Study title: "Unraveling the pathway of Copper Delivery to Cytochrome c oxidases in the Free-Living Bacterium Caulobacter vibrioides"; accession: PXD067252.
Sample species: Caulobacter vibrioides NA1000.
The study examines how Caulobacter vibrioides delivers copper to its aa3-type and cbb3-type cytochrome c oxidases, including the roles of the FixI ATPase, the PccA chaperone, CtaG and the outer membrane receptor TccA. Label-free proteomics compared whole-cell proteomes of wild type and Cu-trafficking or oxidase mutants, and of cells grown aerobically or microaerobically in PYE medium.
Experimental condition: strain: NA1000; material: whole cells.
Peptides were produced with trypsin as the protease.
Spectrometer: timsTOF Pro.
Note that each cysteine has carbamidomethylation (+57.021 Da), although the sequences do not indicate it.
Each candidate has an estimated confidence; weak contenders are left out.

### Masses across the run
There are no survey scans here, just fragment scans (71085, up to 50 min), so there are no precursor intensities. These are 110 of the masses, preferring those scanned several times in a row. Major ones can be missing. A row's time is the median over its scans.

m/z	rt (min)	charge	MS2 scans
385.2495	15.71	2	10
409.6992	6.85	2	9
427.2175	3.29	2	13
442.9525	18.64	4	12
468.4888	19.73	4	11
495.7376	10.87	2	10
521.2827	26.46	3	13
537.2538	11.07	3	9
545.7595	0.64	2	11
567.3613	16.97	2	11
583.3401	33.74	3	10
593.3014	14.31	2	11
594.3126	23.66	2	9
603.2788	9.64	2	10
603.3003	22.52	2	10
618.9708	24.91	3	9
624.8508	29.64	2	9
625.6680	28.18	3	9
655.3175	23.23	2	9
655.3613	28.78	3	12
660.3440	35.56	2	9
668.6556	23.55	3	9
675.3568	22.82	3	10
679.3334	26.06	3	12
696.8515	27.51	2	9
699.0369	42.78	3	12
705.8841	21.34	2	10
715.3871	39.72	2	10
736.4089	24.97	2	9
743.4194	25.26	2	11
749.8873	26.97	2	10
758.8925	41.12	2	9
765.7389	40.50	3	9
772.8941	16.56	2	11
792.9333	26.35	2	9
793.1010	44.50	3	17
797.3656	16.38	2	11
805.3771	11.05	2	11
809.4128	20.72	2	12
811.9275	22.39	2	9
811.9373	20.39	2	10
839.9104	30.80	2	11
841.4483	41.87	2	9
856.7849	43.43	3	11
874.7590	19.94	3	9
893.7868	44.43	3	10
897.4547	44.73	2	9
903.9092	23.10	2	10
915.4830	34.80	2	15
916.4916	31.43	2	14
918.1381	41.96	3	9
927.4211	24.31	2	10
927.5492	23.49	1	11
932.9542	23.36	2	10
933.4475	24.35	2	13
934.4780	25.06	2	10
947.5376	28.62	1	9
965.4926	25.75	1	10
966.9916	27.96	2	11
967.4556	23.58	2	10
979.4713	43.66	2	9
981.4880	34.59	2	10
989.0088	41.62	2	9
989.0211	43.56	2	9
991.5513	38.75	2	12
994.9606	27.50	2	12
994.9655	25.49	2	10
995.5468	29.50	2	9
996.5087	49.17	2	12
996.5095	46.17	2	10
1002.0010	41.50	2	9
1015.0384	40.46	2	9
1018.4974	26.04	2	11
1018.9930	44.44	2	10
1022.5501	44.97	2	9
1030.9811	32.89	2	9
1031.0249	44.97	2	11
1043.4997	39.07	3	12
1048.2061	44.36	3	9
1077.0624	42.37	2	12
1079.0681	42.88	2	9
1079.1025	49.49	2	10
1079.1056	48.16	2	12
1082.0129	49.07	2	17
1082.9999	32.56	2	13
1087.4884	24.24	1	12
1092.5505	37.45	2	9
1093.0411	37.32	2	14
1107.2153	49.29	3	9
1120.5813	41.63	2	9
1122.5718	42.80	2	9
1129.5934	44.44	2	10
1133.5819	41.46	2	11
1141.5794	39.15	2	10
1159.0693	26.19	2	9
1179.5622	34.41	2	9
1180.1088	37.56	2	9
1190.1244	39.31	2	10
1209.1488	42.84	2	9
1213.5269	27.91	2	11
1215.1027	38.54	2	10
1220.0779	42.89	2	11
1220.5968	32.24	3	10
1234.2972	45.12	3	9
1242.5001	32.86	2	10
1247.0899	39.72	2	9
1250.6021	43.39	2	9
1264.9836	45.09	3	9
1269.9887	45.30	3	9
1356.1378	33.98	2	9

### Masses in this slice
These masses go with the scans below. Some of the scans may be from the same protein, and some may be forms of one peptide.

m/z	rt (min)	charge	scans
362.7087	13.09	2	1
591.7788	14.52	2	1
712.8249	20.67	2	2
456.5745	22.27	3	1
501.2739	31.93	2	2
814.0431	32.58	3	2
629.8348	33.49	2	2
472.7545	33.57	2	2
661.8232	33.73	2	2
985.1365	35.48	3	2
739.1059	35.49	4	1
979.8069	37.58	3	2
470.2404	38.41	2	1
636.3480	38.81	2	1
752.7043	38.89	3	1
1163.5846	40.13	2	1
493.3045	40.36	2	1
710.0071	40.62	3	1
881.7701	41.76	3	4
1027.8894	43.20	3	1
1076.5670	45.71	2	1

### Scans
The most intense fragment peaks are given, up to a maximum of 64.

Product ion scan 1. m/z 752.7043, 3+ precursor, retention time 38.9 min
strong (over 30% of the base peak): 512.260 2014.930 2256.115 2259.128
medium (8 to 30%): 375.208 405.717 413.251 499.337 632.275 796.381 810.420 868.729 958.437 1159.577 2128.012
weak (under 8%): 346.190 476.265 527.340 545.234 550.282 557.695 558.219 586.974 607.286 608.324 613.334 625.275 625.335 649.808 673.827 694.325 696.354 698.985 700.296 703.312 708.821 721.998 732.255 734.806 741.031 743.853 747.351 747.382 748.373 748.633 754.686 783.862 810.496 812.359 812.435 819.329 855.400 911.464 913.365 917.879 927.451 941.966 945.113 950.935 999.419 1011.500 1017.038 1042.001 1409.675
Possible sequences:
1. KLVWDSLDSDWTGQLHAER [confident]
Assigned peaks:
512.260 y4
625.335 y5
810.420 y7
405.717 y7 2+
911.464 y8
958.437 y16 2+
2014.930 y17
2128.012 y18
527.340 b4
1159.577 b10
608.324 y5-NH3
743.853 b13-NH3 2+
499.337 a4
2256.115 parent

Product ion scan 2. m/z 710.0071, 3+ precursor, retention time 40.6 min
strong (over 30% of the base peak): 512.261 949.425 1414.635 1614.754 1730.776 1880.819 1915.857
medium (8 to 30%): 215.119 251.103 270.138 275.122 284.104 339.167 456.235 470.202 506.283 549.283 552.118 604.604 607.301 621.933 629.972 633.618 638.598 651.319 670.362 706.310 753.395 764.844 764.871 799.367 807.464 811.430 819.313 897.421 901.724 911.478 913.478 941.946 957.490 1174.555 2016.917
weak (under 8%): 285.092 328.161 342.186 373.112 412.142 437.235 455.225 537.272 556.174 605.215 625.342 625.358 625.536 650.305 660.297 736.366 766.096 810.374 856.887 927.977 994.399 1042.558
Compared with scan 1, the neutral mass is about 128.09 Da lighter. Shared peaks include that scan's y4, y5 and y8.
Possible sequences:
1. LVWDSLDSDWTGQLHAER [confident]
Assigned peaks:
512.261 y4
625.342 y5
753.395 y6
911.478 y8
456.235 y8 2+
549.283 y9 2+
650.305 y11 2+
1414.635 y12
1614.754 y14
1915.857 y16
736.366 y6-NH3
799.367 y14-NH3 2+
856.887 y15-NH3 2+
949.425 y16-H2O 2+

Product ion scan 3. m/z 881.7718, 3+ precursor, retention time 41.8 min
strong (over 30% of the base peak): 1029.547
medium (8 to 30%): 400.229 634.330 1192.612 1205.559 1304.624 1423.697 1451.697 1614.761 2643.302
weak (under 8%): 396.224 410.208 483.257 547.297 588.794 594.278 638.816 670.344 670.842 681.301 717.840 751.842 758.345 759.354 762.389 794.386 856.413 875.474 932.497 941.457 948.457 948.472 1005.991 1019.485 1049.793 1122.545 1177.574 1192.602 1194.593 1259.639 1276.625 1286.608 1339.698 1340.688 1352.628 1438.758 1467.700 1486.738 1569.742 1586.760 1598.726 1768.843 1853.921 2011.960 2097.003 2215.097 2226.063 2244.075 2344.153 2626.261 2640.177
Possible sequences:
1. WLEDHPAVEQVFYPGLQSFPQR [confident]
Assigned peaks:
400.229 y3
547.297 y4
634.330 y5
762.389 y6
875.474 y7
932.497 y8
1029.547 y9
1192.612 y10
670.344 y11 2+
1438.758 y12
2215.097 y19
2344.153 y20
681.301 b5
948.457 b8
1205.559 b10
1304.624 b11
1451.697 b12
1614.761 b13
856.413 b14 2+
1768.843 b15
941.457 b16 2+
2097.003 b18
2244.075 b19
1122.545 b19 2+
594.278 b10-H2O 2+
1286.608 b11-H2O
717.840 b12-NH3 2+
2226.063 b19-H2O
1276.625 a11
1423.697 a12
1586.760 a13
2643.302 parent
396.224 int(PGLQ)
410.208 int(VFY)
483.257 int(PGLQS)
670.842 y11 2+ 13C

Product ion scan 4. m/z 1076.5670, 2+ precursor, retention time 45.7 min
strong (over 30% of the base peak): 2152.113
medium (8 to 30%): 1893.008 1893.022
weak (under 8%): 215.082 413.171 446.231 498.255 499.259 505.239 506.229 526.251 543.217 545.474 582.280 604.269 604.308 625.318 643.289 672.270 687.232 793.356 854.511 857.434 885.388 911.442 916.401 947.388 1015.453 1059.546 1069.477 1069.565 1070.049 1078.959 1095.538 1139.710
Possible sequences:
1. CVPDAELMVTAHALALELAK [probable]
Assigned peaks:
1893.008 y18
543.217 b5
672.270 b6
916.401 b8
1015.453 b9
911.442 b17 2+
2152.113 parent

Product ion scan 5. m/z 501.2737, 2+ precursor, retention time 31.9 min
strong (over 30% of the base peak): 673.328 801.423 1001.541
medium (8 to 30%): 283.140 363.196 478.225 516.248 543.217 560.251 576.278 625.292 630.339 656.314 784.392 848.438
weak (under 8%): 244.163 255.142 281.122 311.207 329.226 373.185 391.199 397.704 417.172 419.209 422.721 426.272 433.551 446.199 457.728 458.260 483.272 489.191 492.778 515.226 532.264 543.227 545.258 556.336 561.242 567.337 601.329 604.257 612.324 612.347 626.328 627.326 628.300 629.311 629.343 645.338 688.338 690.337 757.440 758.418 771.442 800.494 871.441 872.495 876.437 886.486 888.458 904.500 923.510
Possible sequences: not identified

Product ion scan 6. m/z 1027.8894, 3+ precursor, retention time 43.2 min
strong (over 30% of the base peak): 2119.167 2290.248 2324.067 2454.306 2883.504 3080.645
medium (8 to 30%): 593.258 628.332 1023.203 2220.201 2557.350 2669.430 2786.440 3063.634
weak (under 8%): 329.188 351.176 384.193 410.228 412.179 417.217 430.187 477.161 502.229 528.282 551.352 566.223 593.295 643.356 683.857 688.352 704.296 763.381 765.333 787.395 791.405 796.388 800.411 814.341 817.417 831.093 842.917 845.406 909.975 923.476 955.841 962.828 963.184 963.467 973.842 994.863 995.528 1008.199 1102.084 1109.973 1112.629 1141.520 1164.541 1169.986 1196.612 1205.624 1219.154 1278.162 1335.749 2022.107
Possible sequences:
1. VVVDNTYATPCLTRPLALGADIVVHSATK [probable]
Assigned peaks:
2022.107 y19
2119.167 y20
2220.201 y21
2454.306 y23
1278.162 y24 2+
2669.430 y25
2883.504 y27
994.863 y28 3+
628.332 b6
791.405 b7
963.467 b9
1102.084 y21-NH3 2+
1219.154 y23-NH3 2+
845.406 b8-NH3
787.395 b14-NH3 2+

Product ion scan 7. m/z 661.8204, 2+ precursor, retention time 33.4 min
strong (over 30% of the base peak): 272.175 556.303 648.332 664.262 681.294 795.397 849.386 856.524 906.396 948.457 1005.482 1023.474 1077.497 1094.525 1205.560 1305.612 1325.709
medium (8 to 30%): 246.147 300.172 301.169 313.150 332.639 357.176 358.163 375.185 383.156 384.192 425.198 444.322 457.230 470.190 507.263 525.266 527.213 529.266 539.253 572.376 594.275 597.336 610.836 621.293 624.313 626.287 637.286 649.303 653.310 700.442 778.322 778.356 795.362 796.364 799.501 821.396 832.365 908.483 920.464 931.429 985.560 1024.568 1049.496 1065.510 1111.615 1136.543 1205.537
Against scan 3, this peptide measures about 1320.67 Da lighter. Recurring here: that scan's b5, b8 and b10. Moved by the same mass: that scan's y20 to 1023.474 (y9 here).
Possible sequences:
1. WLEDHPAVEQV [confident]
Assigned peaks:
246.147 y2
375.185 y3
1023.474 y9
1136.543 y10
300.172 b2
681.294 b5
778.356 b6
849.386 b7
425.198 b7 2+
948.457 b8
1077.497 b9
539.253 b9 2+
1205.560 b10
357.176 y3-H2O
358.163 y3-NH3
457.230 y4-NH3
594.275 b10-H2O 2+
272.175 a2
821.396 a7
920.464 a8
653.310 parent-NH3 2+
525.266 int(PAVEQ)

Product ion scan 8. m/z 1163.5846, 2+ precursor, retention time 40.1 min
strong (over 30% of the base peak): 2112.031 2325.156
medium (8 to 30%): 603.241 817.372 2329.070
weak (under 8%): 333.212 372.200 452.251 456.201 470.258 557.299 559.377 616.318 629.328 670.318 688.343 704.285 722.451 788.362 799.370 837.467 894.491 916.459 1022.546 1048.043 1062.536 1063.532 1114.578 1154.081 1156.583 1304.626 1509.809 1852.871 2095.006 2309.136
Possible sequences:
1. TIPSASMEPNLYQGDYIIVSK [confident]
Assigned peaks:
333.212 y3
559.377 y5
722.451 y6
837.467 y7
894.491 y8
1022.546 y9
1509.809 y13
2112.031 y19
470.258 b5
557.299 b6
688.343 b7
817.372 b8
1304.626 b12
2095.006 y19-NH3
452.251 b5-H2O
670.318 b7-H2O
799.370 b8-H2O
603.241 int(PSASME)

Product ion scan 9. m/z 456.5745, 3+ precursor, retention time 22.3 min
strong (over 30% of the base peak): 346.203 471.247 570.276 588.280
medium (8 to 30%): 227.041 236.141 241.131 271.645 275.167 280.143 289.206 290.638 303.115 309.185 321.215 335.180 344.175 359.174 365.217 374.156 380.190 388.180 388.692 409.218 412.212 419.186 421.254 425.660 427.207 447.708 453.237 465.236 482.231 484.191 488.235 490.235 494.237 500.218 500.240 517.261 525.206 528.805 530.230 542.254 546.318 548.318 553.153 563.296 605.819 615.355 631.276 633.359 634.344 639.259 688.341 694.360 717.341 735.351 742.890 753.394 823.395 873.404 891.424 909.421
Possible sequences:
1. ELHHAFSSIAAGK [confident]
Assigned peaks:
275.167 y3
346.203 y4
546.318 y6
633.359 y7
563.296 y11 2+
380.190 b3
517.261 b4
588.280 b5
735.351 b6
909.421 b8
615.355 y7-H2O
570.276 b5-H2O
717.341 b6-H2O
359.174 b6-H2O 2+
891.424 b8-H2O

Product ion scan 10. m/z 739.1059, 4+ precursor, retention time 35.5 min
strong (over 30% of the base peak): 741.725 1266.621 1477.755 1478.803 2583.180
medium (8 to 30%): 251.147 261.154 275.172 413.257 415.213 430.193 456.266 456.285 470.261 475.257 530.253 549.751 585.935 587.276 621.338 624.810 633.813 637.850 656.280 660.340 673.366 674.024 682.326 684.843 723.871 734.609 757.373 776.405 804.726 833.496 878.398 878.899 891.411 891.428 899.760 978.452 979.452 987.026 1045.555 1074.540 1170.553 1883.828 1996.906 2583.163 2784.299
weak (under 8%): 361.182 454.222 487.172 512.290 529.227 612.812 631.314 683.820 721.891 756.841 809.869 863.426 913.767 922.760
Possible sequences:
1. AVSLGDAETLIQHPASM(ox)THSPYTPEER [probable]
Assigned peaks:
530.253 y4
631.314 y5
891.428 y7
978.452 y8
809.869 y14 2+
878.398 y15 2+
585.935 y15 3+
1883.828 y16
1996.906 y17
1170.553 y20 2+
2583.180 y23
549.751 y9-NH3 2+
734.609 parent-H2O 4+
456.285 int(TLIQ)
878.899 y15 2+ 13C
979.452 y8 13C

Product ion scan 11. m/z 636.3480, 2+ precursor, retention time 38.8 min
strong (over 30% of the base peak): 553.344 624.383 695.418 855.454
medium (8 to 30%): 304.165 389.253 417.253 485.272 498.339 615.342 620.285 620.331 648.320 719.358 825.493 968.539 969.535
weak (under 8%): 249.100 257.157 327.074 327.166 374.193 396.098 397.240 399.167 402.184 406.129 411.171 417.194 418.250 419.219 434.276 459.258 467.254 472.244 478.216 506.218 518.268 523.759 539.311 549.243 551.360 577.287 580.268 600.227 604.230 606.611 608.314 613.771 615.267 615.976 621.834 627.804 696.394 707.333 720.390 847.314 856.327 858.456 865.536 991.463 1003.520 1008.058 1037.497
Possible sequences:
1. VGFLCAAPPLAR [probable]
Assigned peaks:
553.344 y5
624.383 y6
695.418 y7
855.454 y8
968.539 y9
304.165 b3
417.253 b4
577.287 b5
648.320 b6
719.358 b7
389.253 a4
478.216 int(GFLC)
969.535 y9 13C

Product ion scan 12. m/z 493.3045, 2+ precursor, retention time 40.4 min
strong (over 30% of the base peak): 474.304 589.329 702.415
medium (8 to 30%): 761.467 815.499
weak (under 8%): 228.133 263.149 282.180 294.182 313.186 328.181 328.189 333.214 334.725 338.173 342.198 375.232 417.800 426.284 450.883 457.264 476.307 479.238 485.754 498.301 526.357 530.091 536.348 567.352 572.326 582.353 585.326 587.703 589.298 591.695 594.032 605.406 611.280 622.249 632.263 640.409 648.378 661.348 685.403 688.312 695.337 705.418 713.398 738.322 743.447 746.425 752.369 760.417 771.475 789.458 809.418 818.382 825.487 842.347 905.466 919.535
Possible sequences:
1. GLILDVISR [confident]
Assigned peaks:
375.232 y3
474.304 y4
589.329 y5
702.415 y6
815.499 y7
328.189 int(LDV)

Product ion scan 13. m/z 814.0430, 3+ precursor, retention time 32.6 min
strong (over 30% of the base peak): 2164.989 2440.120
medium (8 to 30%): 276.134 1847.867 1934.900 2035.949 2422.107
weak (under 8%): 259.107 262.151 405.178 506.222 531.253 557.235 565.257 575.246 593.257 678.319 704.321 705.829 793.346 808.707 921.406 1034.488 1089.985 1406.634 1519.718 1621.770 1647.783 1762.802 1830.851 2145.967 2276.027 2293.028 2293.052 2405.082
Possible sequences:
1. FQETSPEGRPYNIQDFGPDSR [confident]
Assigned peaks:
262.151 y2
531.253 y5
678.319 y6
793.346 y7
921.406 y8
1034.488 y9
1621.770 y14
1847.867 y16
1934.900 y17
2035.949 y18
2164.989 y19
2293.052 y20
276.134 b2
405.178 b3
506.222 b4
593.257 b5
1406.634 b12
1519.718 b13
1647.783 b14
1762.802 b15
1089.985 b19 2+
1830.851 y16-NH3
2276.027 y20-NH3
259.107 b2-NH3
575.246 b5-H2O
565.257 a5
2440.120 parent

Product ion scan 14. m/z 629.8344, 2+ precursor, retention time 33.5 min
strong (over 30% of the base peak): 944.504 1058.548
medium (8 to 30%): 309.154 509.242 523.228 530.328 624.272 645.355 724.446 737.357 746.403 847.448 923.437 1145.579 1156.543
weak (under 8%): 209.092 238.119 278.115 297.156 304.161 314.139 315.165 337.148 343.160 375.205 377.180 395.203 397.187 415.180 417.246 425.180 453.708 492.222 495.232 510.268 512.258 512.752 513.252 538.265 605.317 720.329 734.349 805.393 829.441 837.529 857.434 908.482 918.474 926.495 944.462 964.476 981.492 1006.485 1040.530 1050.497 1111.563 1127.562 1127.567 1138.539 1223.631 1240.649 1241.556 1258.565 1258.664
Possible sequences:
1. ISNPTTDLLER [confident]
Assigned peaks:
304.161 y2
417.246 y3
530.328 y4
645.355 y5
746.403 y6
847.448 y7
944.504 y8
1058.548 y9
1145.579 y10
315.165 b3
829.441 y7-H2O
926.495 y8-H2O
1040.530 y9-H2O
1127.567 y10-H2O
297.156 b3-H2O
1258.664 parent
415.180 int(PTTD)

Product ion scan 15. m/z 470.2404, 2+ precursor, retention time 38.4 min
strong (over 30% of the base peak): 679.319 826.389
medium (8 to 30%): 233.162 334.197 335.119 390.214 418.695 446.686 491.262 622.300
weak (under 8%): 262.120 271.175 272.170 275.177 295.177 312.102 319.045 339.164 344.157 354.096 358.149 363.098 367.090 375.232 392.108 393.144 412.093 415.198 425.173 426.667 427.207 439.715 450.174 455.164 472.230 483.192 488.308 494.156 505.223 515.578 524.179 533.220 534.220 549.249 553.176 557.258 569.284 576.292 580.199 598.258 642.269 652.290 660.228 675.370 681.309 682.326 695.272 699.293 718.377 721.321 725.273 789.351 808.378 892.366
Possible sequences:
1. LFGMTGWK [confident]
Assigned peaks:
390.214 y3
491.262 y4
622.300 y5
679.319 y6
826.389 y7
808.378 y7-H2O
233.162 a2

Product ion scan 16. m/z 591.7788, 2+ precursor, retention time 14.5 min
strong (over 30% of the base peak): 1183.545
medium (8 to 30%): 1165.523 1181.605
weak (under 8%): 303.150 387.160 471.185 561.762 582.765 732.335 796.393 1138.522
Possible sequences:
1. RDDQTGFSTR [possible]
Assigned peaks:
796.393 y7
387.160 b3
582.765 parent-H2O 2+

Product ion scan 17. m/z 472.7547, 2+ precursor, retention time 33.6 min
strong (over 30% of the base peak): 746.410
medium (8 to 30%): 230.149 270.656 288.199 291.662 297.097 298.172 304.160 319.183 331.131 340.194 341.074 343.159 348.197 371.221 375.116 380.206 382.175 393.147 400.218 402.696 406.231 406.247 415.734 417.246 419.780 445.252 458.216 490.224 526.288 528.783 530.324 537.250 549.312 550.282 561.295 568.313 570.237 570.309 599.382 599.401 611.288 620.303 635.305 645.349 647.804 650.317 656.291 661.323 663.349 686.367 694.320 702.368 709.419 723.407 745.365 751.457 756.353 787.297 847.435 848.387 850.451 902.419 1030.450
Relative to scan 14, this peptide measures about 314.16 Da lighter. The peaks in common include that scan's y2, y3, y4, y5, y6 and y7.
Possible sequences:
1. PTTDLLER [confident]
Assigned peaks:
304.160 y2
417.246 y3
530.324 y4
645.349 y5
746.410 y6
847.435 y7
400.218 y3-NH3

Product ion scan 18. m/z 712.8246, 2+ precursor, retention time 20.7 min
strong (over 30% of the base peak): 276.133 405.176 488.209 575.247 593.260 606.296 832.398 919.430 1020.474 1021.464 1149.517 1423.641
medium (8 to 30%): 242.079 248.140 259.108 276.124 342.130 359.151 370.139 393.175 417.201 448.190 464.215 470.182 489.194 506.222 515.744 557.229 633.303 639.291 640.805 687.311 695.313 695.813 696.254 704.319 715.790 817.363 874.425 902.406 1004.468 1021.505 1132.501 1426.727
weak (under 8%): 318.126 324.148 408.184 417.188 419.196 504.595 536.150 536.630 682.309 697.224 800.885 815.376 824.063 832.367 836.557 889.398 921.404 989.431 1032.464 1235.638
Compared with scan 13, this peptide measures about 1015.47 Da lighter. The peaks in common include scan 13's b2, b3, b4 and b5. Moved by the same mass: that scan's y14 to 606.296 (y5 here), y16 to 832.398 (y7 here), y17 to 919.430 (y8 here), y18 to 1020.474 (y9 here), y19 to 1149.517 (y10 here).
Possible sequences:
1. FQETSPEGRPYN [confident]
Assigned peaks:
393.175 y3
606.296 y5
832.398 y7
919.430 y8
1020.474 y9
1149.517 y10
639.291 y11 2+
276.133 b2
405.176 b3
506.222 b4
593.260 b5
1032.464 b9
815.376 y7-NH3
408.184 y7-NH3 2+
902.406 y8-NH3
1132.501 y10-NH3
259.108 b2-NH3
488.209 b4-H2O
489.194 b4-NH3
575.247 b5-H2O
248.140 a2
704.319 parent-NH3 2+

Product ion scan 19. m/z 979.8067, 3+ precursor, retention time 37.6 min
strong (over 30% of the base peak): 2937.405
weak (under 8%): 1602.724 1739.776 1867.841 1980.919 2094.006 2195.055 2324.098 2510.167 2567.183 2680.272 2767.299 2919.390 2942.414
Relative to scan 10, the neutral mass is about 16.00 Da lighter. Moved by the same mass: scan 10's y16 to 1867.841, y17 to 1980.919, y23 to 2567.183.
Possible sequences:
1. AVSLGDAETLIQHPASMTHSPYTPEER [probable]
Assigned peaks:
1602.724 y14
1739.776 y15
1867.841 y16
1980.919 y17
2094.006 y18
2195.055 y19
2324.098 y20
2510.167 y22
2567.183 y23
2680.272 y24
2767.299 y25
2937.405 parent

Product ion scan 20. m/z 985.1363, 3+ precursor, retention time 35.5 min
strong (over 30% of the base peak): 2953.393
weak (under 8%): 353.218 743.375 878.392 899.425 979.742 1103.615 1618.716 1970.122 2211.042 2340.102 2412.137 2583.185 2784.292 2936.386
Relative to scan 19, this peptide measures about 15.99 Da heavier. Moved by the same mass: scan 19's y14 to 1618.716, y19 to 2211.042, y20 to 2340.102, y23 to 2583.185.
Possible sequences:
1. AVSLGDAETLIQHPASM(ox)THSPYTPEER [possible]
Assigned peaks:
1618.716 y14
878.392 y15 2+
2211.042 y19
2340.102 y20
2583.185 y23
899.425 y24 3+
353.218 b4-H2O
2953.393 parent

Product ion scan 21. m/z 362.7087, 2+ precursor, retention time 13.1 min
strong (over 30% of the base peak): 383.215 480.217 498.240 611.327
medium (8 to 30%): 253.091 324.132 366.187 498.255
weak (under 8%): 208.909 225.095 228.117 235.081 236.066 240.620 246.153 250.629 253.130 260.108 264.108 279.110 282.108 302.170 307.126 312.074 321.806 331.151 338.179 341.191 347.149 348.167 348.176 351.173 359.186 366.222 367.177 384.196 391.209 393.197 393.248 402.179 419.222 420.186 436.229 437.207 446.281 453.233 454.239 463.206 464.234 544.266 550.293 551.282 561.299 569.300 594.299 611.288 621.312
Possible sequences: unknown

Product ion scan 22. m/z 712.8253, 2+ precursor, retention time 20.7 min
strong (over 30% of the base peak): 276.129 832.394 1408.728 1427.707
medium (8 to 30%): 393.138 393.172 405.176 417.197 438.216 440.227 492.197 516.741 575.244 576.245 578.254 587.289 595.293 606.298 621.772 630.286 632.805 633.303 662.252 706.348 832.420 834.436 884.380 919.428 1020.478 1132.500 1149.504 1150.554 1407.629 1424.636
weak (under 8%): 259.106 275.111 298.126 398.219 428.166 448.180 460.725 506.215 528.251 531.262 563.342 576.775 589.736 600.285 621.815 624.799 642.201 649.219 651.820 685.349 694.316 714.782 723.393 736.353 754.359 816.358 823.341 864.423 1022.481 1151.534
The same precursor as scan 18 and at about the same time. Recurring here: that scan's b3, b4, y3, y5, y7, y8, y9 and y10.
Possible sequences:
1. FQETSPEGRPYN [confident]
Assigned peaks:
393.172 y3
606.298 y5
832.394 y7
919.428 y8
1020.478 y9
1149.504 y10
276.129 b2
405.176 b3
506.215 b4
516.741 b9 2+
531.262 y4-H2O
1132.500 y10-NH3
630.286 y11-H2O 2+
259.106 b2-NH3
575.244 b5-H2O
1424.636 parent
440.227 int(PEGR)

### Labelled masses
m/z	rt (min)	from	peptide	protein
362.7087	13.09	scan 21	unknown	-
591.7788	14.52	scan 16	RDDQTGFSTR (uncertain)	L-methionine gamma-lyase (A0A0H3CCV9), if the peptide is right
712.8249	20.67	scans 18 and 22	FQETSPEGRPYN	Signal peptidase I (A0A0H3C8K1)
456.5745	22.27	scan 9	ELHHAFSSIAAGK	Enoyl-CoA hydratase (A0A0H3C7R8)
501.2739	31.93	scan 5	unknown	-
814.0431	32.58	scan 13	FQETSPEGRPYNIQDFGPDSR	Signal peptidase I (A0A0H3C8K1)
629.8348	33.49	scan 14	ISNPTTDLLER	L-methionine gamma-lyase (A0A0H3CCV9)
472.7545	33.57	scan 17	PTTDLLER	L-methionine gamma-lyase (A0A0H3CCV9)
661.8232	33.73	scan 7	WLEDHPAVEQV	L-methionine gamma-lyase (A0A0H3CCV9)
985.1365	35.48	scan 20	AVSLGDAETLIQHPASM(ox)THSPYTPEER (uncertain)	L-methionine gamma-lyase (A0A0H3CCV9), if the peptide is right
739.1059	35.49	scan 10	AVSLGDAETLIQHPASM(ox)THSPYTPEER	L-methionine gamma-lyase (A0A0H3CCV9)
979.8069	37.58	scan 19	AVSLGDAETLIQHPASMTHSPYTPEER	L-methionine gamma-lyase (A0A0H3CCV9)
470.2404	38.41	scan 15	LFGMTGWK	Aspartate aminotransferase (A0A0H3C4K9)
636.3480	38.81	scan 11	VGFLCAAPPLAR	Aspartate aminotransferase (A0A0H3C4K9)
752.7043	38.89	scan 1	KLVWDSLDSDWTGQLHAER	Enoyl-CoA hydratase (A0A0H3C7R8)
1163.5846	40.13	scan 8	TIPSASMEPNLYQGDYIIVSK	Signal peptidase I (A0A0H3C8K1)
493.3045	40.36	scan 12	GLILDVISR	hisF
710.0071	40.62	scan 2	LVWDSLDSDWTGQLHAER	Enoyl-CoA hydratase (A0A0H3C7R8)
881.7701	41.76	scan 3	WLEDHPAVEQVFYPGLQSFPQR	L-methionine gamma-lyase (A0A0H3CCV9)
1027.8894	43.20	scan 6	VVVDNTYATPCLTRPLALGADIVVHSATK	L-methionine gamma-lyase (A0A0H3CCV9)
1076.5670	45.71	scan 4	CVPDAELMVTAHALALELAK	Enoyl-CoA hydratase (A0A0H3C7R8)

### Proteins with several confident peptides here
- Scans 1, 2, 4 and 9: 4 peptides of Enoyl-CoA hydratase (CCNA_01927, A0A0H3C7R8). These scans cover residues 35-47, 190-209 and 219-237 of its 267 residues.
- Scans 3, 6, 7, 10, 14, 17 and 19: 6 peptides of L-methionine gamma-lyase (CCNA_03271, A0A0H3CCV9). These scans cover residues 60-70, 181-209, 277-298 and 336-362 of its 401 residues. Scans 16 and 20 may belong here too.
- Scans 8, 13, 18 and 22: 3 peptides of Signal peptidase I (CCNA_01629, A0A0H3C8K1). These scans cover residues 46-66 and 159-179 of its 281 residues.
- Scans 11 and 15: 2 peptides of Aspartate aminotransferase (CCNA_00775, A0A0H3C4K9). These scans cover residues 231-250 of its 385 residues.